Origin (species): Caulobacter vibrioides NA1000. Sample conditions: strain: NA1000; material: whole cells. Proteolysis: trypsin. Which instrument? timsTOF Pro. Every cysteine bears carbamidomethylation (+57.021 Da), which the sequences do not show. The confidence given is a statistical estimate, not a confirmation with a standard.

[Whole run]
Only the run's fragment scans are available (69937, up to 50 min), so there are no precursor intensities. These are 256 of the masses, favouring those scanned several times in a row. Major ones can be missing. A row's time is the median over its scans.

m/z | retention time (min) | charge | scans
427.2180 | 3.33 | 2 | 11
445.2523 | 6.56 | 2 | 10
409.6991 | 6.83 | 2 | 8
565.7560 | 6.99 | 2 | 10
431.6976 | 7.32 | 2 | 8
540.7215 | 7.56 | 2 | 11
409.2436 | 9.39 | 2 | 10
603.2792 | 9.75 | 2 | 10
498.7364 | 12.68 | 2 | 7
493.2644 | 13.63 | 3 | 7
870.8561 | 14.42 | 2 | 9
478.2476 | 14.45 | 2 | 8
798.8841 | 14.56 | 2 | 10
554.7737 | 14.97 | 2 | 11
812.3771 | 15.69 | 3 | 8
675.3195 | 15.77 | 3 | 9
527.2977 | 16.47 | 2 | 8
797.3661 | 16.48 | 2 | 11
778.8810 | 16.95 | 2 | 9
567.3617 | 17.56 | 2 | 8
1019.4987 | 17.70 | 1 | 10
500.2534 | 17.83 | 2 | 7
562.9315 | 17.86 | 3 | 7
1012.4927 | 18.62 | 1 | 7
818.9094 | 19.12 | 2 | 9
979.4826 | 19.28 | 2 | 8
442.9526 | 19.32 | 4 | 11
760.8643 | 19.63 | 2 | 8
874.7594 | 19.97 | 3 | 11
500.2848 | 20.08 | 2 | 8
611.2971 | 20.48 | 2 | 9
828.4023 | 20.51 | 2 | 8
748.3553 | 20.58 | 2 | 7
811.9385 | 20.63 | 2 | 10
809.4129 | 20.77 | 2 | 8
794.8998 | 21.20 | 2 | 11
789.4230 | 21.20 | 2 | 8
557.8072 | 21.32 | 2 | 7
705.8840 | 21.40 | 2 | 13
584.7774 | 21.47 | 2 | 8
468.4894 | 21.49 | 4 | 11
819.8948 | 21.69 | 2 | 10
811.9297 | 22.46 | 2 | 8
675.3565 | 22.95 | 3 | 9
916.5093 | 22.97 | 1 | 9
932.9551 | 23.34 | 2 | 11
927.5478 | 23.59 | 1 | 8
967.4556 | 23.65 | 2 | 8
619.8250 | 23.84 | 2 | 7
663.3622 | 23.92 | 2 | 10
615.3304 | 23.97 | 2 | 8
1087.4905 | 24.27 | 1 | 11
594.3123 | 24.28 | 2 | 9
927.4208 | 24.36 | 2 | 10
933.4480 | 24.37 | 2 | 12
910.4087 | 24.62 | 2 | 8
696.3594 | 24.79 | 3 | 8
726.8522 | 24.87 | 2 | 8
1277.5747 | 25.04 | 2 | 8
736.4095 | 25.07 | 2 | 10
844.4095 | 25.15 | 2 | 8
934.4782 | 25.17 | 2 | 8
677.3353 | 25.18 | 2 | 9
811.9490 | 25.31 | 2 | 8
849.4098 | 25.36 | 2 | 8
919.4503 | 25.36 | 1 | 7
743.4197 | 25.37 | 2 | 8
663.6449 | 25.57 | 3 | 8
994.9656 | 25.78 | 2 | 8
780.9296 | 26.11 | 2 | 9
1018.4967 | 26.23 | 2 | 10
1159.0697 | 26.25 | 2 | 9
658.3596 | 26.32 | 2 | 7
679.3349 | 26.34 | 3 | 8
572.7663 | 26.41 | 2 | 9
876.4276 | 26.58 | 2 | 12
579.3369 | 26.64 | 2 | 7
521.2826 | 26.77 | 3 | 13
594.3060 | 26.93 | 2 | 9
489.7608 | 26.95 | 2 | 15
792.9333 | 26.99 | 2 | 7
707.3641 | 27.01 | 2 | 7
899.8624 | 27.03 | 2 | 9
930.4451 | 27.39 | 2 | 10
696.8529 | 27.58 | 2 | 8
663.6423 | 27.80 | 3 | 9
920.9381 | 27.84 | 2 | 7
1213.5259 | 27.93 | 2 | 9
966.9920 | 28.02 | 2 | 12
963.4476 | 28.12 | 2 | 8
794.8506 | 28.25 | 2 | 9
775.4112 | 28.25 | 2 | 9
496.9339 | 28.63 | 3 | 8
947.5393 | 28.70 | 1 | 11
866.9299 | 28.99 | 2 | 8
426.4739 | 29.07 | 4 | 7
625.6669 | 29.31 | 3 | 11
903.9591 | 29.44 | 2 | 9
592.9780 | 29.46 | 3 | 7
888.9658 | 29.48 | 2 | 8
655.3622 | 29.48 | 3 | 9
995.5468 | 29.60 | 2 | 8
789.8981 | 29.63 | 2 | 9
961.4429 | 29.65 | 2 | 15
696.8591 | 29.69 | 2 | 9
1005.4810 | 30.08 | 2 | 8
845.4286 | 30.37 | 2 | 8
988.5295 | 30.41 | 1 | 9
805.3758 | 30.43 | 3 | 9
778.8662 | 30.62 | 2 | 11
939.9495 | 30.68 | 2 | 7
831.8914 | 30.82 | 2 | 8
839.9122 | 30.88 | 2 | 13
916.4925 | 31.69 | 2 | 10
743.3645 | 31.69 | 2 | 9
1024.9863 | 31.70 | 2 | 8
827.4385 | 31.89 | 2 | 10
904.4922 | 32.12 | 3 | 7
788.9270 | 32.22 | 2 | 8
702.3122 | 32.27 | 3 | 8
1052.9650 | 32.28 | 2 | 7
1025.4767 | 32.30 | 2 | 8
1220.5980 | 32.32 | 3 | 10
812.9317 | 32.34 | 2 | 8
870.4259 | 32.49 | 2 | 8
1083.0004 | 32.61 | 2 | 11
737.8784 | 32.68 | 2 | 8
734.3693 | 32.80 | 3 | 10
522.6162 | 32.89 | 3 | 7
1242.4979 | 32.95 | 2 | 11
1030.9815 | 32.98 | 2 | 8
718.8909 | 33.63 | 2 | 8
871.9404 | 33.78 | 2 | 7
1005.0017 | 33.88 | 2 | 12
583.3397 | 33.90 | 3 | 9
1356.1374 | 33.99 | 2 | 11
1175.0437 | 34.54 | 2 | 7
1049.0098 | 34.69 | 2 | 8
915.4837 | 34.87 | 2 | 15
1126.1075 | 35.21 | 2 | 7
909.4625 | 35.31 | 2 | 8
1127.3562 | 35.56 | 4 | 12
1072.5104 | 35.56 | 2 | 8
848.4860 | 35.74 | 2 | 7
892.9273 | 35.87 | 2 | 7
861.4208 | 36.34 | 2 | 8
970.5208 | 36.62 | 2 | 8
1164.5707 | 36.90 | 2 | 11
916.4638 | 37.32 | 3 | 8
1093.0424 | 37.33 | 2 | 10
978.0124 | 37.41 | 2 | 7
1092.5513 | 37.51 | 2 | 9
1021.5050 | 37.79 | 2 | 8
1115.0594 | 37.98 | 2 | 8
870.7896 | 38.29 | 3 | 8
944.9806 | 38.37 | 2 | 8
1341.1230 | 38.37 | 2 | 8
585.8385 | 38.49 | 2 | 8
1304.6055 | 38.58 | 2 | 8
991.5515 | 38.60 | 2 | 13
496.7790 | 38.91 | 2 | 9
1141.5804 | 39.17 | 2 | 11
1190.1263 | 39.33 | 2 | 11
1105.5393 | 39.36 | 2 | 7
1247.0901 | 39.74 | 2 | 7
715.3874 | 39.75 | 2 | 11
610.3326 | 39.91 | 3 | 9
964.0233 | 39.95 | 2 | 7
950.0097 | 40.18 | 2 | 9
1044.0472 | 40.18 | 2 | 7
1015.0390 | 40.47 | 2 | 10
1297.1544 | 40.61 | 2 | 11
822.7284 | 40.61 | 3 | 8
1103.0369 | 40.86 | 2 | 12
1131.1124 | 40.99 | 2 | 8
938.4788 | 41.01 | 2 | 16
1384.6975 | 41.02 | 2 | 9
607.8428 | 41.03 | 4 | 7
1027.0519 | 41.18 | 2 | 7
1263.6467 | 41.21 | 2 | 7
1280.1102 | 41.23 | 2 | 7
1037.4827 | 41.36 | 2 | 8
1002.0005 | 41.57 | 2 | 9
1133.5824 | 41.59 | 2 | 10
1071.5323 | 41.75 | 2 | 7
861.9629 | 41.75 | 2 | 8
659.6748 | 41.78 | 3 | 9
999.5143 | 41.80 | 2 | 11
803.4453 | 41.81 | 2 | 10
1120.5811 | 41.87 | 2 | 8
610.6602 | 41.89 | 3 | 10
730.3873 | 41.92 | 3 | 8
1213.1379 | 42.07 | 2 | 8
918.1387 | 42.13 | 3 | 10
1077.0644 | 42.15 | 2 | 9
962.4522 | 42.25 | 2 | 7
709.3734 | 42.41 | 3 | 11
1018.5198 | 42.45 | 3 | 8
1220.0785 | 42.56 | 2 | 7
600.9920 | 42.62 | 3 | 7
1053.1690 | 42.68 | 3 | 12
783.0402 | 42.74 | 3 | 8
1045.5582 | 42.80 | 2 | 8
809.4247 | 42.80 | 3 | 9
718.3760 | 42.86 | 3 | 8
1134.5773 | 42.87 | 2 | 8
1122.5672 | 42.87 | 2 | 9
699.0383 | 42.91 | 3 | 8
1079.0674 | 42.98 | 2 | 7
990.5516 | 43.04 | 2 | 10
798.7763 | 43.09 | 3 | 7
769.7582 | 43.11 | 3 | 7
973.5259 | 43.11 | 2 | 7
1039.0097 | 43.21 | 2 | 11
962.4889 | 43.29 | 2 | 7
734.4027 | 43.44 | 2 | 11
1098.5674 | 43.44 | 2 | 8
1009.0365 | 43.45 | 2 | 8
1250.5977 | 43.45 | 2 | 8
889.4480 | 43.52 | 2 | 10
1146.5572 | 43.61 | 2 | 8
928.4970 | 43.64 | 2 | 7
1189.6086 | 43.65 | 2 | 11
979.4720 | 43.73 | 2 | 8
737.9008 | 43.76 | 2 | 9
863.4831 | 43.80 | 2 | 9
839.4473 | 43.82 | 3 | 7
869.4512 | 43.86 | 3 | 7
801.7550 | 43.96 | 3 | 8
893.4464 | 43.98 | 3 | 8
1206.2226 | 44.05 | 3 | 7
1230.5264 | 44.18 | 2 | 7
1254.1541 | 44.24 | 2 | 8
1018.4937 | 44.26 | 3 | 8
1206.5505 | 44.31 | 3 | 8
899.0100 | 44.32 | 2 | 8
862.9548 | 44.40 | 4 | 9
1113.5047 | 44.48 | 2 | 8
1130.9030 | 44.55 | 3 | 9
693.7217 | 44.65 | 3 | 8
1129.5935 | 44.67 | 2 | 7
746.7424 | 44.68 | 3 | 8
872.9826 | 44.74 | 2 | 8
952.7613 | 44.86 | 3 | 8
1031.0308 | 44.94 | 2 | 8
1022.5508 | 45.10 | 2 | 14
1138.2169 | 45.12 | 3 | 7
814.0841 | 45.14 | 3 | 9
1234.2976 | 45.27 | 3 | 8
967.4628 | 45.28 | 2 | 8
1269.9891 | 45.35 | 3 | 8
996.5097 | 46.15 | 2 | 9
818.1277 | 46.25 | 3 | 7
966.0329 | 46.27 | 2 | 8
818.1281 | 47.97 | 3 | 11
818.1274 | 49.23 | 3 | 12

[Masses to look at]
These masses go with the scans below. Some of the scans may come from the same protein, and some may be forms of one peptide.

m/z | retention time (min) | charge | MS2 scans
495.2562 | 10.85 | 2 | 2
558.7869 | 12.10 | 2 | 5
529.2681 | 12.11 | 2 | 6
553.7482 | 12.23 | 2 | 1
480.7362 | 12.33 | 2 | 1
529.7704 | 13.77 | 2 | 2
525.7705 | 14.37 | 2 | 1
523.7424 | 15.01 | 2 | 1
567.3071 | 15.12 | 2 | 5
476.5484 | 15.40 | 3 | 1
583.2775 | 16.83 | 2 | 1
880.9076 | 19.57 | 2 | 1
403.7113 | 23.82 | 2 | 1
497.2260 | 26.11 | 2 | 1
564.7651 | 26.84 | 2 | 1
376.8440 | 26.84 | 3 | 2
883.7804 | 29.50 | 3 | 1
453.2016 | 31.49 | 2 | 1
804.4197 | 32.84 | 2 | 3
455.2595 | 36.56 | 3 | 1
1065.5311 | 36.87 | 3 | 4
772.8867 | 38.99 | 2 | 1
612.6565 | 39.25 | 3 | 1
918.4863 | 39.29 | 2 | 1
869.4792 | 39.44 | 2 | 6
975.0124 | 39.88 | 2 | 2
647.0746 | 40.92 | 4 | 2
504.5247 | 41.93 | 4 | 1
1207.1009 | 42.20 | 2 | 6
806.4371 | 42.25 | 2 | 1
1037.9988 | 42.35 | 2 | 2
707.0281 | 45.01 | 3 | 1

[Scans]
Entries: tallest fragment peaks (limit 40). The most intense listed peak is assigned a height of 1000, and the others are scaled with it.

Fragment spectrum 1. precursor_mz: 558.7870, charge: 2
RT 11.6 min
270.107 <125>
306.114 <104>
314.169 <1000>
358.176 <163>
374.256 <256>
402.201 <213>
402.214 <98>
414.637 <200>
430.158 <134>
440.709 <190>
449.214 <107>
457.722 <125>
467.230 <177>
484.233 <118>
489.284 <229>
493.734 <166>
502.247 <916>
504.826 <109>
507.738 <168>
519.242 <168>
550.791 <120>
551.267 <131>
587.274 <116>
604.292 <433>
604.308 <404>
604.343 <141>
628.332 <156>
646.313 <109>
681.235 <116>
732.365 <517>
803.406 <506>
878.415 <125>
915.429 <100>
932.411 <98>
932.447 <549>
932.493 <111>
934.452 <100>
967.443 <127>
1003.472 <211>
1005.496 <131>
Peak annotations: 374.256 y3+; 489.284 y4+; 604.308 y5+; 732.365 y6+; 803.406 y7+; 402.201 y7++; 932.447 y8+; 1003.472 y9+; 502.247 y9++; 314.169 b3+; 587.274 y5-NH3+; 358.176 y6-NH3++; 915.429 y8-NH3+; 457.722 y8-H2O++; 493.734 y9-NH3++; 430.158 internal AQDD
Possible identities:
#1 LAEAQDDAKR (firm, 99%)

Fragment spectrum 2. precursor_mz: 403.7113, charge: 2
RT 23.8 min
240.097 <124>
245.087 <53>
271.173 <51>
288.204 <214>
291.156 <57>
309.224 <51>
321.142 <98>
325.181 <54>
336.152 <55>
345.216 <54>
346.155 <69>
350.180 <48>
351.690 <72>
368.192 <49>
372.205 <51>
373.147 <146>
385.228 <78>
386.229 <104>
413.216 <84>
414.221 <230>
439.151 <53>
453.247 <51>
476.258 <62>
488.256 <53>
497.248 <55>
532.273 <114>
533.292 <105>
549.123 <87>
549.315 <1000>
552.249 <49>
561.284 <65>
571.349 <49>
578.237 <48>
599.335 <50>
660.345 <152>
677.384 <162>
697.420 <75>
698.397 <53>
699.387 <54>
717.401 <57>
Peak annotations: no assignments
Possible identities: unassigned

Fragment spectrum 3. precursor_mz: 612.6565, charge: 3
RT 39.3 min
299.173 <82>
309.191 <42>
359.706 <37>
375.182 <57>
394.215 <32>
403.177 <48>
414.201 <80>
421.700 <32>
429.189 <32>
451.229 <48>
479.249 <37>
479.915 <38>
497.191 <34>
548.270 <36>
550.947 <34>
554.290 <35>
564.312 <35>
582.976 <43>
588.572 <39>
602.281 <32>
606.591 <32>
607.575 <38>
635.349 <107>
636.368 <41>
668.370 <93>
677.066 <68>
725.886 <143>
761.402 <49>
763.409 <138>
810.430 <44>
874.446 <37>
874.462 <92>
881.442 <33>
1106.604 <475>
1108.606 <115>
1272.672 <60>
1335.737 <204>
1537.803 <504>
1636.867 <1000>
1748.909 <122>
Peak annotations: 451.229 y3+; 564.312 y4+; 635.349 y5+; 763.409 y6+; 1106.604 y9+; 1335.737 y11+; 668.370 y11++; 725.886 y12++; 1537.803 y13+; 1636.867 y14+; 299.173 b3+; 602.281 b6+; 1272.672 b12+; 810.430 y14-NH3++; 874.462 y15-NH3++
Possible identities:
#1 AQVSDTKPFVQALFER (firm, 99%)

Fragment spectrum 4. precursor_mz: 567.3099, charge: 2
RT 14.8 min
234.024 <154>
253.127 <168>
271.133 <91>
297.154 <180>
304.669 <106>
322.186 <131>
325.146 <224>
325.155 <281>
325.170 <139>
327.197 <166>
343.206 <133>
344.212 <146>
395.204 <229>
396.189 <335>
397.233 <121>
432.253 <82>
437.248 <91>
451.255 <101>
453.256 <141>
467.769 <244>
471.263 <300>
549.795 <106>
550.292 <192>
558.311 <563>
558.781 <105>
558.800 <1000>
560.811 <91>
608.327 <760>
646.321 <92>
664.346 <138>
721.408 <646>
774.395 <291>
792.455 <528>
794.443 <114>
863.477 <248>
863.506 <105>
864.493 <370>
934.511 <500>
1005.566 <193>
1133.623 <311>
Peak annotations: 343.206 y3+; 471.263 y4+; 608.327 y5+; 304.669 y5++; 721.408 y6+; 792.455 y7+; 863.477 y8+; 432.253 y8++; 934.511 y9+; 467.769 y9++; 1005.566 y10+; 453.256 y4-H2O+; 253.127 b3-H2O+; 325.146 b4-NH3+; 395.204 b5-H2O+; 396.189 b5-NH3+; 646.321 b7-NH3+; 774.395 b8-NH3+; 558.311 parent-H2O++; 558.800 parent-NH3++; 1133.623 parent+; 297.154 internal QAP; 322.186 internal ALH
Possible identities:
#1 QAAAALHQAPR (firm, 99%)

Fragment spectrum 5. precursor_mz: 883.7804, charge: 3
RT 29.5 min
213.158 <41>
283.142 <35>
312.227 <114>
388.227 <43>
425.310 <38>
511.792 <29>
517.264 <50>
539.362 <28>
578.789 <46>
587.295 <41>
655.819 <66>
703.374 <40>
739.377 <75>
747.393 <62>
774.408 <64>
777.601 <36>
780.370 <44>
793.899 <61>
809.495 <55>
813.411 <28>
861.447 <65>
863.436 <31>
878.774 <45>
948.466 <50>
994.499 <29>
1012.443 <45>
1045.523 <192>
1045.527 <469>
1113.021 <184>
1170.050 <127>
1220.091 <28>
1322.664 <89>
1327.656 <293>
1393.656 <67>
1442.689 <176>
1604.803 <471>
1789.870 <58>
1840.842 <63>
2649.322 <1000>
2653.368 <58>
Peak annotations: 388.227 y4+; 517.264 y5+; 703.374 y7+; 774.408 y8+; 861.447 y9+; 948.466 y10+; 1045.527 y11+; 587.295 y12++; 1327.656 y14+; 1442.689 y15+; 1840.842 y19+; 1113.021 y22++; 213.158 b2+; 312.227 b3+; 425.310 b4+; 539.362 b5+; 809.495 b7+; 1322.664 b12+; 1604.803 b15+; 578.789 y12-NH3++; 655.819 y14-NH3++; 793.899 b15-H2O++; 2649.322 parent+
Possible identities:
#1 VLVINNRPDGEDPGQPSSASVEAAAR (firm, 99%)

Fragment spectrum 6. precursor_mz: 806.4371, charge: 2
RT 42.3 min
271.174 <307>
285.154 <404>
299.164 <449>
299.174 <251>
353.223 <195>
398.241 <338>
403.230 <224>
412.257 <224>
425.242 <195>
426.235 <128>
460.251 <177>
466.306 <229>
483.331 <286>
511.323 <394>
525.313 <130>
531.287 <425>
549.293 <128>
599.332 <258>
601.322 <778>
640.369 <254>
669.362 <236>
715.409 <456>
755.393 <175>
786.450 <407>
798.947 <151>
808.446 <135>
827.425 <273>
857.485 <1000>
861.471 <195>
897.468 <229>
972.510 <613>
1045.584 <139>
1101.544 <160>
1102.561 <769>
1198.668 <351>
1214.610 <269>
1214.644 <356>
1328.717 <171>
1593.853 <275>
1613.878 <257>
Peak annotations: 403.230 y3+; 460.251 y4+; 531.287 y5+; 715.409 y7+; 786.450 y8+; 857.485 y9+; 972.510 y10+; 1101.544 y11+; 1214.644 y12+; 285.154 b3+; 398.241 b4+; 511.323 b5+; 640.369 b6+; 755.393 b7+; 897.468 b9+; 483.331 a5+; 412.257 internal GQLL
Possible identities:
#1 VGQLLEDAAIAAGIDR (firm, 99%)

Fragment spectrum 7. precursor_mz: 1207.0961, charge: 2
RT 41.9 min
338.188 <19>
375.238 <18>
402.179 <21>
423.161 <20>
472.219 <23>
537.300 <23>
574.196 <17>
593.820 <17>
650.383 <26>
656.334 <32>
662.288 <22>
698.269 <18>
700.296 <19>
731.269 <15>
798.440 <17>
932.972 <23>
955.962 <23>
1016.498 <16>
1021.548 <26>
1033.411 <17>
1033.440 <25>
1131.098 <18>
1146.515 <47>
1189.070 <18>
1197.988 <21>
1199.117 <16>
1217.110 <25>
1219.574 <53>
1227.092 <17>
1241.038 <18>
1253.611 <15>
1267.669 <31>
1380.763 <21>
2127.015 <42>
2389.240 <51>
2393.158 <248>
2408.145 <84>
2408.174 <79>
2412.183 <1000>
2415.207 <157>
Peak annotations: no assignments
Possible identities: no confident match

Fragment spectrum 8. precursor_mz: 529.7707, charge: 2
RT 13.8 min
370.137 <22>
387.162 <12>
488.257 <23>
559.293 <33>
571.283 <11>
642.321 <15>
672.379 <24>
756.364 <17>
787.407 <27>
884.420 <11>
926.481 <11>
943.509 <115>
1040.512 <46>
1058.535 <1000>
Peak annotations: 488.257 y5+; 559.293 y6+; 672.379 y7+; 787.407 y8+; 943.509 y9+; 387.162 b3+; 571.283 b5+; 642.321 b6+; 756.364 b7+; 884.420 b9+; 926.481 y9-NH3+; 370.137 b3-NH3+; 1058.535 parent+
Possible identities:
#1 DRDLAANAGR (firm, 99%)

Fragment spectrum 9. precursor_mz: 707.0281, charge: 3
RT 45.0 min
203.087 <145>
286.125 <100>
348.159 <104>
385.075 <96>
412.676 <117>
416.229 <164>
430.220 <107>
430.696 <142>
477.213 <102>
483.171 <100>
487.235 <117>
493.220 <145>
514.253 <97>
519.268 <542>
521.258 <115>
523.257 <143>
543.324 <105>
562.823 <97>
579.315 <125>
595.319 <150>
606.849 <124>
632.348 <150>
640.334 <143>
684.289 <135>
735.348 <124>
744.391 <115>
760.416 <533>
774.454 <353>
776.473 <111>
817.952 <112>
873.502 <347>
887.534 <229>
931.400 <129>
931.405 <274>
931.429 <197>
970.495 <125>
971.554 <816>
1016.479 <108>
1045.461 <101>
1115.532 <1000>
Peak annotations: 519.268 y5+; 632.348 y6+; 760.416 y7+; 873.502 y8+; 430.696 b8++; 931.405 b9+; 1115.532 b11+; 430.220 y4-H2O+; 735.348 b14-H2O++
Possible identities:
#1 AAERDETSALAMLQLAAAMR (good, 90%)

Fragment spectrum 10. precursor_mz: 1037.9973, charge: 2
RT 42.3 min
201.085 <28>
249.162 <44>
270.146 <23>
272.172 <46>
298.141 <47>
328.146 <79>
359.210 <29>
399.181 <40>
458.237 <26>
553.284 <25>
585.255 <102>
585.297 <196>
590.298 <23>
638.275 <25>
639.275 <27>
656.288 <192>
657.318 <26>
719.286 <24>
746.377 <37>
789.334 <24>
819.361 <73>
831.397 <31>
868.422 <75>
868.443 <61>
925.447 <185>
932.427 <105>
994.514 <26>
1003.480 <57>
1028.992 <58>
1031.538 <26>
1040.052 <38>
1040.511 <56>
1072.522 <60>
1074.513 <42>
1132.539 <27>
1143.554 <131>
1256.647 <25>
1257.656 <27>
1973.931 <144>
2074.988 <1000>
Peak annotations: 272.172 y2+; 359.210 y3+; 585.297 y5+; 868.422 y7+; 925.447 y8+; 1072.522 y9+; 1143.554 y10+; 1256.647 y11+; 1973.931 y18+; 328.146 b3+; 399.181 b4+; 585.255 b6+; 656.288 b7+; 819.361 b8+; 932.427 b9+; 1003.480 b10+; 638.275 b7-H2O+; 1132.539 b11-H2O+; 1028.992 parent-H2O++; 2074.988 parent+; 201.085 internal EA; 298.141 internal PEA; 1257.656 y11+ isotope
Possible identities:
#1 TPEAGEAYLAFGPWPESPR (firm, 99%)

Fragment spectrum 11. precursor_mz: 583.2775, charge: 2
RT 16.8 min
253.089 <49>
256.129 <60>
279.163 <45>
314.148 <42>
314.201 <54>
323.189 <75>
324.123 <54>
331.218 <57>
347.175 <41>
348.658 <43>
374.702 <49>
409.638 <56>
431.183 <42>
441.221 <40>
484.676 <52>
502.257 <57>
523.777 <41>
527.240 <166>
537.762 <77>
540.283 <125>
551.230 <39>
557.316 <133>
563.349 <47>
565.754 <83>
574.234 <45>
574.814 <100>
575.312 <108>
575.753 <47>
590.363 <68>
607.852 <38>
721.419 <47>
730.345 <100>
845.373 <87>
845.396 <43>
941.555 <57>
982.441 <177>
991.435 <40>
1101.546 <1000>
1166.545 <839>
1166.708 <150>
Peak annotations: 331.218 y2+; 557.316 y4+; 347.175 b4+; 991.435 b9+; 540.283 y4-NH3+
Possible identities:
#1 GFAAM[Oxidation]DPERR (good, 90%)

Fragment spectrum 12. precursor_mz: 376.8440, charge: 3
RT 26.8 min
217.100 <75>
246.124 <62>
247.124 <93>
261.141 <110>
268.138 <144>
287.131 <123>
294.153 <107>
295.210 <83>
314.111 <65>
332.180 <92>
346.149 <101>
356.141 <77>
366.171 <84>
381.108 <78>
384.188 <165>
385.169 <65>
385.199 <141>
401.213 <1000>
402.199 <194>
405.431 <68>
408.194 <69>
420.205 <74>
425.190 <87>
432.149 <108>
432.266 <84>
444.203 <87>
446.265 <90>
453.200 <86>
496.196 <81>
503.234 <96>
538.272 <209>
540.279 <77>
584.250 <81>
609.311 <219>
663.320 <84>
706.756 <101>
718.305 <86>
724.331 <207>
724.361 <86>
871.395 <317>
Peak annotations: 401.213 y3+; 538.272 y4+; 609.311 y5+; 724.331 y6+; 871.395 y7+; 287.131 y2-NH3+; 384.188 y3-NH3+
Possible identities:
#1 AWFDAHPER (firm, 99%)

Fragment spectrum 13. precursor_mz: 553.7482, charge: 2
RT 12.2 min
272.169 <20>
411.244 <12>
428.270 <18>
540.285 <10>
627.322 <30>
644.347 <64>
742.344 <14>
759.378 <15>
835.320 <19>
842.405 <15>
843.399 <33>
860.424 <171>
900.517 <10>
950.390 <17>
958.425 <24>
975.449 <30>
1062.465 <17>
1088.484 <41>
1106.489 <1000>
Peak annotations: 272.169 y2+; 428.270 y3+; 644.347 y5+; 759.378 y6+; 860.424 y7+; 975.449 y8+; 835.320 b7+; 411.244 y3-NH3+; 540.285 y4-NH3+; 627.322 y5-NH3+; 742.344 y6-NH3+; 842.405 y7-H2O+; 843.399 y7-NH3+; 958.425 y8-NH3+; 1106.489 parent+
Possible identities:
#1 MDTDSERPR (firm, 99%)

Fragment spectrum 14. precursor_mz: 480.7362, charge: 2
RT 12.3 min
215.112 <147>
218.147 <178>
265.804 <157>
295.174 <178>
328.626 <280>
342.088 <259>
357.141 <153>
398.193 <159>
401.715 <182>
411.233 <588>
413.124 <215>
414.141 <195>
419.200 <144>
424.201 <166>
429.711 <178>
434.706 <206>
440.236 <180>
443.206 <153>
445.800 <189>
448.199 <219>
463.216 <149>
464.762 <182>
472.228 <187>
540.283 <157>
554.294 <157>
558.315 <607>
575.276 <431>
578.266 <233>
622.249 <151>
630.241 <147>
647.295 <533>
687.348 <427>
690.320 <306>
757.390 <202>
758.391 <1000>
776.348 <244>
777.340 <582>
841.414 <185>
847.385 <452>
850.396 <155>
Against scan 1, this peptide measures about 156.10 Da lighter. Moved by the same mass, divided by the ion's charge: that scan's y5+ to 448.199 (y4+ here), y7+ to 647.295 (y6+ here), y8+ to 776.348 (y7+ here), y9+ to 847.385 (y8+ here), y9++ to 424.201 (y8++ here).
Peak annotations: 218.147 y2+; 448.199 y4+; 647.295 y6+; 776.348 y7+; 847.385 y8+; 424.201 y8++; 472.228 parent-NH3++
Possible identities:
#1 LAEAQDDAK (firm, 99%)

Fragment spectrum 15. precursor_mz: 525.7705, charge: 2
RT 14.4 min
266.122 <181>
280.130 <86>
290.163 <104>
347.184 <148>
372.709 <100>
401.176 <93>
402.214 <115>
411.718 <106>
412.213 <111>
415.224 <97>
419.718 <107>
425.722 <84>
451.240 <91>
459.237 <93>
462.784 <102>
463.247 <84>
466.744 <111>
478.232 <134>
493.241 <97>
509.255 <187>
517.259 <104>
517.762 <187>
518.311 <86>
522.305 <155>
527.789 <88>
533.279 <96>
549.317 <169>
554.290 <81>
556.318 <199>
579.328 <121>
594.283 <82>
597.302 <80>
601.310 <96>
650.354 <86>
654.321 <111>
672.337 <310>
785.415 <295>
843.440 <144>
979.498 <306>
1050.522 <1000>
Peak annotations: 401.176 y4+; 672.337 y7+; 785.415 y8+; 979.498 y10+; 266.122 b3+; 549.317 b6+; 650.354 b7+; 654.321 y7-H2O+; 517.259 parent-NH3++
Possible identities:
#1 AHGIAVTHSTG (firm, 98%)

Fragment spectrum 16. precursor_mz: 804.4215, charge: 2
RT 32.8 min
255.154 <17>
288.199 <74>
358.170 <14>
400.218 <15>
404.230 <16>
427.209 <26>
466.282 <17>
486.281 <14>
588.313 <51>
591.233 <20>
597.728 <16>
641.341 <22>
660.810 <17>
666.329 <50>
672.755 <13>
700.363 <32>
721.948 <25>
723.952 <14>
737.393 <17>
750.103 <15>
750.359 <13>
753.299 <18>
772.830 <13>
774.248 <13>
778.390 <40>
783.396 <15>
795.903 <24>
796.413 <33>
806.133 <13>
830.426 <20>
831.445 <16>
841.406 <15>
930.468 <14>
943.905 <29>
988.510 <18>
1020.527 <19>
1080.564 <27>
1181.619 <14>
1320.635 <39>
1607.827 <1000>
Peak annotations: 288.199 y2+; 588.313 y6+; 830.426 y8+; 1080.564 y10+; 1181.619 y11+; 700.363 y13++; 427.209 b4+; 778.390 b7+; 1020.527 b9+; 1320.635 b13+; 660.810 b13++; 795.903 parent-NH3++
Possible identities:
#1 HAFATHLLEGGADLR (good, 90%)

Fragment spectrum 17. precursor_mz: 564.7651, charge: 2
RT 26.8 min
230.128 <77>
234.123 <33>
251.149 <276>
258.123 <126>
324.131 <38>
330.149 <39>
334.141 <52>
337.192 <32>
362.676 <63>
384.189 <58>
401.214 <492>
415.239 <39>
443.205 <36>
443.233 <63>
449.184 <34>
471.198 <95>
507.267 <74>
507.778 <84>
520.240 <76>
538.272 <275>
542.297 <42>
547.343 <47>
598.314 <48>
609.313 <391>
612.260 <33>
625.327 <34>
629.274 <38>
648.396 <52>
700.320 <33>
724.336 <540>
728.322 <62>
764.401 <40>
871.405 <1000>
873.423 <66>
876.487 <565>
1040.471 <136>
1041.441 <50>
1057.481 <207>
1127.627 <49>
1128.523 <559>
Same neutral mass as scan 12, in a different charge state and at about the same time. Shared peaks include that scan's y3+, y4+, y5+, y6+ and y7+.
Peak annotations: 401.214 y3+; 538.272 y4+; 609.313 y5+; 724.336 y6+; 362.676 y6++; 871.405 y7+; 1057.481 y8+; 258.123 b2+; 728.322 b6+; 384.189 y3-NH3+; 1040.471 y8-NH3+; 520.240 y8-H2O++; 230.128 a2+; 700.320 a6+; 1128.523 parent+; 324.131 internal DAH; 334.141 internal FDA; 449.184 internal WFD; 471.198 internal FDAH
Possible identities:
#1 AWFDAHPER (firm, 99%)

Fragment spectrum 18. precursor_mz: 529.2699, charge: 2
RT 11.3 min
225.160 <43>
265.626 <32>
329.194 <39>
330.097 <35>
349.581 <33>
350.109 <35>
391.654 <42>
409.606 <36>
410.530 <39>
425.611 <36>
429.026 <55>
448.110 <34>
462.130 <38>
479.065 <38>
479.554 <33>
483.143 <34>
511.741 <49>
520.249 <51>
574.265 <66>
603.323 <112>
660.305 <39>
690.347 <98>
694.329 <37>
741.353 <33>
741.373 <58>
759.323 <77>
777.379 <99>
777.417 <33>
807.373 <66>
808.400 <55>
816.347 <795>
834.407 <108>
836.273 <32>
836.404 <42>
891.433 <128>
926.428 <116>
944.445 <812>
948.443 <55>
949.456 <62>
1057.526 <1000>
Peak annotations: 329.194 y3+; 759.323 y7+; 816.347 y8+; 944.445 y9+; 926.428 y9-H2O+; 225.160 b2-NH3+; 1057.526 parent+
Possible identities:
#1 IKGGEDEPGR (good, 90%)

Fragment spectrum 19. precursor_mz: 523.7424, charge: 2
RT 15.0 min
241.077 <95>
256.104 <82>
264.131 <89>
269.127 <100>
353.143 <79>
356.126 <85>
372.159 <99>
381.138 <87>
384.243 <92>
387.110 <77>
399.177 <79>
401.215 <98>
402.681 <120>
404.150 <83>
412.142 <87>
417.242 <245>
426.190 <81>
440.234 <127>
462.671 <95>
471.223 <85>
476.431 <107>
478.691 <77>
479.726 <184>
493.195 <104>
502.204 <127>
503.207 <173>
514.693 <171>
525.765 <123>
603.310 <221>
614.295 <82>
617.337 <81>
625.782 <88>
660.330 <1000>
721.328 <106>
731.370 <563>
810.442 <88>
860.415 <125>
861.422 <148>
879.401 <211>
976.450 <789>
Peak annotations: 417.242 y3+; 603.310 y5+; 660.330 y6+; 731.370 y7+; 860.415 y8+
Possible identities:
#1 GEEAGGEIER (firm, 99%)

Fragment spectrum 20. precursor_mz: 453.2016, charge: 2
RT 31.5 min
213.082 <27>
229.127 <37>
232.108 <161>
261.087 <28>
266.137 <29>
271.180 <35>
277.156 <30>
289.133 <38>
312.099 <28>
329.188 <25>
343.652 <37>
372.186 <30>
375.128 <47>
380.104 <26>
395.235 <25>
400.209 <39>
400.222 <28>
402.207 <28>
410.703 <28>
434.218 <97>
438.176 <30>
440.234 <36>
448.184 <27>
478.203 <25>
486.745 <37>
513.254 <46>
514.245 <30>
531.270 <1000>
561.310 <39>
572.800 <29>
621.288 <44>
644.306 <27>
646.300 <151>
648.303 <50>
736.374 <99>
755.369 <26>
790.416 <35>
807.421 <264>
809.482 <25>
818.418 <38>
Peak annotations: 644.306 y6-NH3+
Possible identities:
#1 DEQSSPSR (tentative, 50%)

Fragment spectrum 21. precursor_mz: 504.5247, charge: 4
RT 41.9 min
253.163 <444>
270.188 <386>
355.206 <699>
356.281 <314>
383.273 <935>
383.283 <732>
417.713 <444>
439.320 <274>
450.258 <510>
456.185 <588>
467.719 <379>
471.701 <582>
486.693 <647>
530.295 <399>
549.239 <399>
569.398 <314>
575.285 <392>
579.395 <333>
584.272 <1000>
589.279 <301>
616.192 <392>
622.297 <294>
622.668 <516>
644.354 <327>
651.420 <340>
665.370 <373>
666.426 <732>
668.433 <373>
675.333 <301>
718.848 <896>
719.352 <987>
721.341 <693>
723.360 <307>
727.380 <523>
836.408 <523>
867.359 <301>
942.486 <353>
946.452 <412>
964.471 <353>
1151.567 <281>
Peak annotations: 355.206 y3+; 584.272 y5+; 721.341 y6+; 417.713 y7++; 575.285 y9++; 675.333 y11++; 718.848 y12++; 270.188 b2+; 383.273 b3+; 579.395 b5+; 666.426 b6+; 946.452 y8-NH3+; 942.486 y16-H2O++; 253.163 b2-NH3+; 719.352 y12++ isotope
Possible identities:
#1 LRLPVSLSWELHNDHAK (firm, 99%)

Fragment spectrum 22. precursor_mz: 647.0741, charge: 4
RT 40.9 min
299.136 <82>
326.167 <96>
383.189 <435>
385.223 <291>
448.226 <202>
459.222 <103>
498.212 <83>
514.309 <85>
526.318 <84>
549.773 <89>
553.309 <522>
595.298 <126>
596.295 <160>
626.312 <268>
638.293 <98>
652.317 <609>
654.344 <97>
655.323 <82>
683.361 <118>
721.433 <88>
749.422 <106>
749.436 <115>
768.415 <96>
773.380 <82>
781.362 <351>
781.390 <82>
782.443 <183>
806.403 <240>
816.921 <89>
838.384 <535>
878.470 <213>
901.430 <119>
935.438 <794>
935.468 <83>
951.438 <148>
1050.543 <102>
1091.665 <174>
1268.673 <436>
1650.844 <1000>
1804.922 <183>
Peak annotations: 448.226 y3+; 595.298 y4+; 652.317 y5+; 781.362 y6+; 838.384 y7+; 935.438 y8+; 385.223 b3+; 553.309 b5+; 749.436 b7+; 878.470 b8+; 1268.673 b11+; 683.361 b12++; 768.415 b14++; 1650.844 b15+; 1804.922 b17+; 459.222 y8-H2O++; 626.312 b11-NH3++; 816.921 b15-H2O++; 721.433 a7+; 383.189 internal DPLG
Possible identities:
#1 LRDPAPVEFKDPLGDPGEGFSWR (firm, 99%)

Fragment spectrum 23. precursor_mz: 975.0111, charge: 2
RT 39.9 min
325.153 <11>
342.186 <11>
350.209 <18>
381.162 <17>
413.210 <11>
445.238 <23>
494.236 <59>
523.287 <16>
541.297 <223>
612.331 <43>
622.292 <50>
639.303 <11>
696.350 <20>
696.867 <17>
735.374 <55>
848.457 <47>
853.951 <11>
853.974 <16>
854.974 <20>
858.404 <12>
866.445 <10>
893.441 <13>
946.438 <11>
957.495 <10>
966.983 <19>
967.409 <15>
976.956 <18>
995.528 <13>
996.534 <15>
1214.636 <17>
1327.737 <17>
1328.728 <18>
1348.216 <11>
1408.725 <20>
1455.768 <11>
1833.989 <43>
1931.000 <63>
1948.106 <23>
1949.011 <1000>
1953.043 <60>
Peak annotations: 541.297 y5+; 612.331 y6+; 1214.636 y11+; 1327.737 y12+; 1455.768 y13+; 1833.989 y16+; 494.236 b4+; 622.292 b5+; 735.374 b6+; 848.457 b7+; 995.528 b8+; 1408.725 b12+; 866.445 b15++; 523.287 y5-H2O+; 696.350 b12-NH3++; 893.441 b16-NH3++; 1949.011 parent+; 996.534 b8+ isotope
Possible identities:
#1 DQHLQILFDQVAPPEAK (firm, 99%)

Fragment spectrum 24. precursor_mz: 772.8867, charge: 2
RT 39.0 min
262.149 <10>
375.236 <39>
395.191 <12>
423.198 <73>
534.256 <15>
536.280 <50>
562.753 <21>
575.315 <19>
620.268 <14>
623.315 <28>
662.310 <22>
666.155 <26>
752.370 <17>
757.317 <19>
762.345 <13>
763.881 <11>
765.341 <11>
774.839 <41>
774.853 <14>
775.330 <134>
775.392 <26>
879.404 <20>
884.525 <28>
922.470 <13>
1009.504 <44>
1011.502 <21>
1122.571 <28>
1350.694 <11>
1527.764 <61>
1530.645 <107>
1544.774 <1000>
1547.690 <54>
Peak annotations: 534.256 y4+; 662.310 y5+; 775.392 y6+; 922.470 y7+; 1009.504 y8+; 1122.571 y9+; 1350.694 y11+; 423.198 b4+; 536.280 b5+; 623.315 b6+; 752.370 b7-H2O+; 763.881 parent-H2O++; 1544.774 parent+
Possible identities:
#1 HGDIISFLQETER (firm, 99%)

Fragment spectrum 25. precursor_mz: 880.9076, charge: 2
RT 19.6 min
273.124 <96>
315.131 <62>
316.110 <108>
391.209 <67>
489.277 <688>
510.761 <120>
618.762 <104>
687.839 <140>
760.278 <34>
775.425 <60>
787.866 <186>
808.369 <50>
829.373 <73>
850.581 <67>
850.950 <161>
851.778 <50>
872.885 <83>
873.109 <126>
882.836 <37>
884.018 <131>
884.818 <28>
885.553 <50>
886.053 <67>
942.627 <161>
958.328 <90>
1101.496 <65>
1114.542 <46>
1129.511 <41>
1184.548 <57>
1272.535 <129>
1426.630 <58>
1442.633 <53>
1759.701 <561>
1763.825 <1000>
Peak annotations: 489.277 y5+; 687.839 y13++; 787.866 y15++; 316.110 b3+; 1272.535 b12+; 1442.633 b14+; 1114.542 y10-NH3+; 315.131 internal EAGG
Possible identities:
#1 GEEAGGEIEREDVASGR (good, 90%)

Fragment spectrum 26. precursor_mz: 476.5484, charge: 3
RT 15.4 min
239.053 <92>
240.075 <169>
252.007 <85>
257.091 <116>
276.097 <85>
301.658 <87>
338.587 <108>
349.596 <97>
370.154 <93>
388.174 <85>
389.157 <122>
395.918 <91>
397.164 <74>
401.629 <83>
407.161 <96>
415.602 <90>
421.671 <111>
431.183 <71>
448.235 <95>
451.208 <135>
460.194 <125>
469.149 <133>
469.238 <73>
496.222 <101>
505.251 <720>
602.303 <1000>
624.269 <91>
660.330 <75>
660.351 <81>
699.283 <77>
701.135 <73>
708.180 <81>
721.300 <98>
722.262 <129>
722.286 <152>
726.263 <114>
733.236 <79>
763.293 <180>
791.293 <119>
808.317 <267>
Peak annotations: 448.235 y3+; 505.251 y4+; 602.303 y5+; 301.658 y5++; 624.269 b6+; 370.154 b7++; 407.161 b4-NH3+; 721.300 b7-H2O+; 722.286 b7-NH3+; 808.317 b8-H2O+
Possible identities:
#1 QGHTAEDSPGLCR (good, 90%)

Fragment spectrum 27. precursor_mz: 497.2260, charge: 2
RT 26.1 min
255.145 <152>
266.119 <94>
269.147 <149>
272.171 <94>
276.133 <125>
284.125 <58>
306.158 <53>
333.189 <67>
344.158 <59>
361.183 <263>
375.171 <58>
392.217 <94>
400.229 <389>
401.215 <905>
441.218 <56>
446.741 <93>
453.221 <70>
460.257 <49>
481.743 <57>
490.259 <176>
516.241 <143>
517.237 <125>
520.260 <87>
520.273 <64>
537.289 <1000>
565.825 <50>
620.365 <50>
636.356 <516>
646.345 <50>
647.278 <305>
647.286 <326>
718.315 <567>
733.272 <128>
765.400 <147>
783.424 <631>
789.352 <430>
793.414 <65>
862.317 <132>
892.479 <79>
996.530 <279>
Peak annotations: 401.215 y3+; 516.241 y4+; 647.278 y5+; 718.315 y6+; 789.352 y7+; 276.133 b3+
Possible identities:
#1 GFAAMDPER (firm, 98%)

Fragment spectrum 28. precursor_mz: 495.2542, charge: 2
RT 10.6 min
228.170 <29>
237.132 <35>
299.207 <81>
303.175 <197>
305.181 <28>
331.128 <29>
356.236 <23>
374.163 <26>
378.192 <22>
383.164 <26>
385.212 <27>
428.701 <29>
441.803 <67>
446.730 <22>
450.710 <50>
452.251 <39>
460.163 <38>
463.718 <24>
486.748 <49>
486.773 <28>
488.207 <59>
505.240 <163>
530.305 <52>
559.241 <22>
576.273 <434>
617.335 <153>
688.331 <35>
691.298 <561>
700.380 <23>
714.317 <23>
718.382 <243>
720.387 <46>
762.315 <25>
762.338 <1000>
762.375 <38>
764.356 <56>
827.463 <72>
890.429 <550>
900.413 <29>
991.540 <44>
Peak annotations: 303.175 y3+; 505.240 y5+; 576.273 y6+; 691.298 y7+; 762.338 y8+; 890.429 y9+; 228.170 b2+; 299.207 b3+; 488.207 y5-NH3+; 559.241 y6-NH3+
Possible identities:
#1 VKADASDAGR (firm, 99%)

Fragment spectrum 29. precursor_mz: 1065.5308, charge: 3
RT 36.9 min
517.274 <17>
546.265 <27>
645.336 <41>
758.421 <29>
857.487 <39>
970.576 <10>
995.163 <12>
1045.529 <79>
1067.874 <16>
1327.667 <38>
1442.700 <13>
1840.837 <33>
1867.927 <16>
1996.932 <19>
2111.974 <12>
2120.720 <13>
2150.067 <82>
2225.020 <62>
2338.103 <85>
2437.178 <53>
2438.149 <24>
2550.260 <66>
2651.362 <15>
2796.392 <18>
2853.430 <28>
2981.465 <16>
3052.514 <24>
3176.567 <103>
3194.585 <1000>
Relative to scan 5, this peptide measures about 545.25 Da heavier. Shared peaks include that scan's y5+, y11+, y14+, y15+ and y19+. Moved by the same mass: that scan's b2+ to 758.421 (b8+ here), b3+ to 857.487 (b9+ here), b4+ to 970.576 (b10+ here), b12+ to 1867.927 (b18+ here), b15+ to 2150.067 (b21+ here).
Peak annotations: 517.274 y5+; 1045.529 y11+; 1327.667 y14+; 1442.700 y15+; 1840.837 y19+; 1996.932 y20+; 2225.020 y22+; 2338.103 y23+; 2437.178 y24+; 2550.260 y25+; 2796.392 y27+; 2853.430 y28+; 2981.465 y29+; 3052.514 y30+; 546.265 b6+; 645.336 b7+; 758.421 b8+; 857.487 b9+; 970.576 b10+; 1867.927 b18+; 2150.067 b21+; 3194.585 parent+
Possible identities:
#1 AAAQGFVLVINNRPDGEDPGQPSSASVEAAAR (good, 90%)

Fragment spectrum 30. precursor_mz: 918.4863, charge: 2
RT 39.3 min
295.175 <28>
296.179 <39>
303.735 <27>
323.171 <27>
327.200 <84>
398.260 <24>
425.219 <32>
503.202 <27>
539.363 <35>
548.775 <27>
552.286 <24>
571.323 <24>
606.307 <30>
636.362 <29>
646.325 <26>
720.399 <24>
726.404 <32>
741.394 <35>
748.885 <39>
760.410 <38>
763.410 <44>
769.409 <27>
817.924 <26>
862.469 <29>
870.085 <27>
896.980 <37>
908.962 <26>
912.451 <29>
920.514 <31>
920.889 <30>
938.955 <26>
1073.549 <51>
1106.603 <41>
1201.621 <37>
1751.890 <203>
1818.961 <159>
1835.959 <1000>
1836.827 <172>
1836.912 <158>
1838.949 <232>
Peak annotations: 763.410 y6+; 862.469 y7+; 1106.603 y9+; 769.409 y13++; 1073.549 b10+; 1201.621 b11+; 760.410 y13-H2O++; 1835.959 parent+
Possible identities:
#1 AQVSDTKPFVQALFER (good, 90%)

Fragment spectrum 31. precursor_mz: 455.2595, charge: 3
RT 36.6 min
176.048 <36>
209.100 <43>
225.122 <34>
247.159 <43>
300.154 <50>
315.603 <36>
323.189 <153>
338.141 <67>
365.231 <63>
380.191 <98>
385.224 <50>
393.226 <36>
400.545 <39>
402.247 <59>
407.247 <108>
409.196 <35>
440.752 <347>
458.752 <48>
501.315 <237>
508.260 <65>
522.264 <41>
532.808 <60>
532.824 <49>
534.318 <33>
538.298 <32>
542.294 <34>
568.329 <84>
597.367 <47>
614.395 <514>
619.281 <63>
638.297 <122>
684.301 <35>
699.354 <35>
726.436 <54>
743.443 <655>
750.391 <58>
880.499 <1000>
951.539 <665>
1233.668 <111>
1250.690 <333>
Peak annotations: 402.247 y3+; 501.315 y4+; 614.395 y5+; 743.443 y6+; 880.499 y7+; 440.752 y7++; 951.539 y8+; 532.808 y9++; 568.329 y10++; 1250.690 y11+; 300.154 b3+; 750.391 b7+; 385.224 y3-NH3+; 597.367 y5-NH3+; 1233.668 y11-NH3+; 380.191 internal HEL; 393.226 internal AIAH
Possible identities:
#1 LDAIAHELVNLR (firm, 99%)

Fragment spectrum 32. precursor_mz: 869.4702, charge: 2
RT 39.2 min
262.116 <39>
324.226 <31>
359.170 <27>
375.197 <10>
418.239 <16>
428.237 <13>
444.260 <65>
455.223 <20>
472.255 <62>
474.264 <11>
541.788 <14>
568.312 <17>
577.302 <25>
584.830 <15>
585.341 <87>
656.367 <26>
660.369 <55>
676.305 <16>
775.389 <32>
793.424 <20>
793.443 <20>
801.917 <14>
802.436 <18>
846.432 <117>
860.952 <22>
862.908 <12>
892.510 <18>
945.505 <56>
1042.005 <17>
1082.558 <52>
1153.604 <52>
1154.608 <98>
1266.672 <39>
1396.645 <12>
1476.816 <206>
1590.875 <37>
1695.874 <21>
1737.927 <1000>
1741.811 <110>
Peak annotations: 418.239 y4+; 660.369 y6+; 775.389 y7+; 846.432 y8+; 945.505 y9+; 1082.558 y10+; 541.788 y10++; 1153.604 y11+; 577.302 y11++; 1266.672 y12+; 1476.816 y14+; 1590.875 y15+; 262.116 b2+; 359.170 b3+; 472.255 b4+; 585.341 b5+; 656.367 b6+; 793.443 b7+; 892.510 b8+; 455.223 b4-NH3+; 568.312 b5-NH3+; 444.260 a4+; 860.952 parent-NH3++; 1737.927 parent+; 324.226 internal PLI
Possible identities:
#1 FNPLIAHVADLETAAR (firm, 99%)

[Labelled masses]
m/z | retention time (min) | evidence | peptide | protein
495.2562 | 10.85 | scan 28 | VKADASDAGR | dnaG
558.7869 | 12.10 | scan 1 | LAEAQDDAKR | Threonylcarbamoyl-AMP synthase (A0A0H3CDG1)
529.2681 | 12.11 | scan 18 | IKGGEDEPGR | Porin (A0A0H3CBY4)
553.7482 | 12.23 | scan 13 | MDTDSERPR | General stress protein GsiB (A0A0H3C7G4)
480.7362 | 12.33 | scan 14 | LAEAQDDAK | Threonylcarbamoyl-AMP synthase (A0A0H3CDG1)
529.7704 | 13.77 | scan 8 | DRDLAANAGR | General stress protein GsiB (A0A0H3C7G4)
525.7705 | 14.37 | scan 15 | AHGIAVTHSTG | Gluconate 2-dehydrogenase (A0A0H3C9W1)
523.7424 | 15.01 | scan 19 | GEEAGGEIER | GntR-family transcriptional regulator (A0A0H3C875)
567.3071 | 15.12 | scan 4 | QAAAALHQAPR | dnaG
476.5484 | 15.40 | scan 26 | QGHTAEDSPGLCR | Pyrazinamidase/nicotinamidase (A0A0H3C612)
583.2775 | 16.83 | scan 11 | GFAAM[Oxidation]DPERR | General stress protein GsiB (A0A0H3C7G4)
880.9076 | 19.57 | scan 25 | GEEAGGEIEREDVASGR | GntR-family transcriptional regulator (A0A0H3C875)
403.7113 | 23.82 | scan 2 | unknown | -
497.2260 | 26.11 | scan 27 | GFAAMDPER | General stress protein GsiB (A0A0H3C7G4)
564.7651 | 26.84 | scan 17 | AWFDAHPER | Uncharacterized protein (A0A0H3C776)
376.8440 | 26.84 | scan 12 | AWFDAHPER | Uncharacterized protein (A0A0H3C776)
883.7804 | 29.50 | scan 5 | VLVINNRPDGEDPGQPSSASVEAAAR | Phosphatase (A0A0H3C6T6)
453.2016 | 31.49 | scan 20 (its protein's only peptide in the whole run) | DEQSSPSR (only a guess) | Uncharacterized protein (A0A258D7P0), if the peptide is right (rests on one peptide)
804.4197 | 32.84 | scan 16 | HAFATHLLEGGADLR | xerD
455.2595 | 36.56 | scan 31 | LDAIAHELVNLR | dnaG
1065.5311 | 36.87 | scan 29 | AAAQGFVLVINNRPDGEDPGQPSSASVEAAAR | Phosphatase (A0A0H3C6T6)
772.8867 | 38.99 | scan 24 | HGDIISFLQETER | dnaG
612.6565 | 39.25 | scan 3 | AQVSDTKPFVQALFER | dnaG
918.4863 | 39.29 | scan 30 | AQVSDTKPFVQALFER | dnaG
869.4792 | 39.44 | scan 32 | FNPLIAHVADLETAAR | Threonylcarbamoyl-AMP synthase (A0A0H3CDG1)
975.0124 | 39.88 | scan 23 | DQHLQILFDQVAPPEAK | Uncharacterized protein (A0A0H3C776)
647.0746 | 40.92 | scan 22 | LRDPAPVEFKDPLGDPGEGFSWR | Uncharacterized protein (A0A0H3C776)
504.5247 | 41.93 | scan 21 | LRLPVSLSWELHNDHAK | Uncharacterized protein (A0A0H3C776)
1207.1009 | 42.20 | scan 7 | unknown | -
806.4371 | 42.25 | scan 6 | VGQLLEDAAIAAGIDR | xerD
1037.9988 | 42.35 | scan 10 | TPEAGEAYLAFGPWPESPR | Threonylcarbamoyl-AMP synthase (A0A0H3CDG1)
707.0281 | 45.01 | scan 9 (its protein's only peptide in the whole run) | AAERDETSALAMLQLAAAMR | Low temperature requirement protein A (A0A0H3C920) (rests on one peptide)

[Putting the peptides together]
- Scans 1, 10, 14 and 32: 4 peptides of Threonylcarbamoyl-AMP synthase (CCNA_03501, A0A0H3CDG1). These scans cover residues 68-83, 219-228 and 249-267 of its 325 residues.
- Scans 3, 4, 24, 28, 30 and 31: 5 peptides of DNA primase (dnaG, A0A0H3CCD7). These scans cover residues 65-77, 363-378, 431-440, 469-479 and 513-524 of its 643 residues.
- Scans 5 and 29: 2 peptides of Phosphatase (CCNA_00973, A0A0H3C6T6). These scans cover residues 25-56 of its 135 residues.
- Scans 6 and 16: 2 peptides of Tyrosine recombinase XerD (xerD, Q9A437). These scans cover residues 226-241 and 251-265 of its 305 residues.
- Scans 8, 11, 13 and 27: 4 peptides of General stress protein GsiB (CCNA_01236, A0A0H3C7G4). These scans cover residues 10-18, 22-31 and 52-61 of its 77 residues.
- Scans 12, 17, 21, 22 and 23: 4 peptides of Uncharacterized protein (CCNA_01135, A0A0H3C776). These scans cover residues 22-30, 34-56 and 68-101 of its 105 residues.
- Scans 19 and 25: 2 peptides of GntR-family transcriptional regulator (CCNA_01487, A0A0H3C875). These scans cover residues 6-22 of its 248 residues.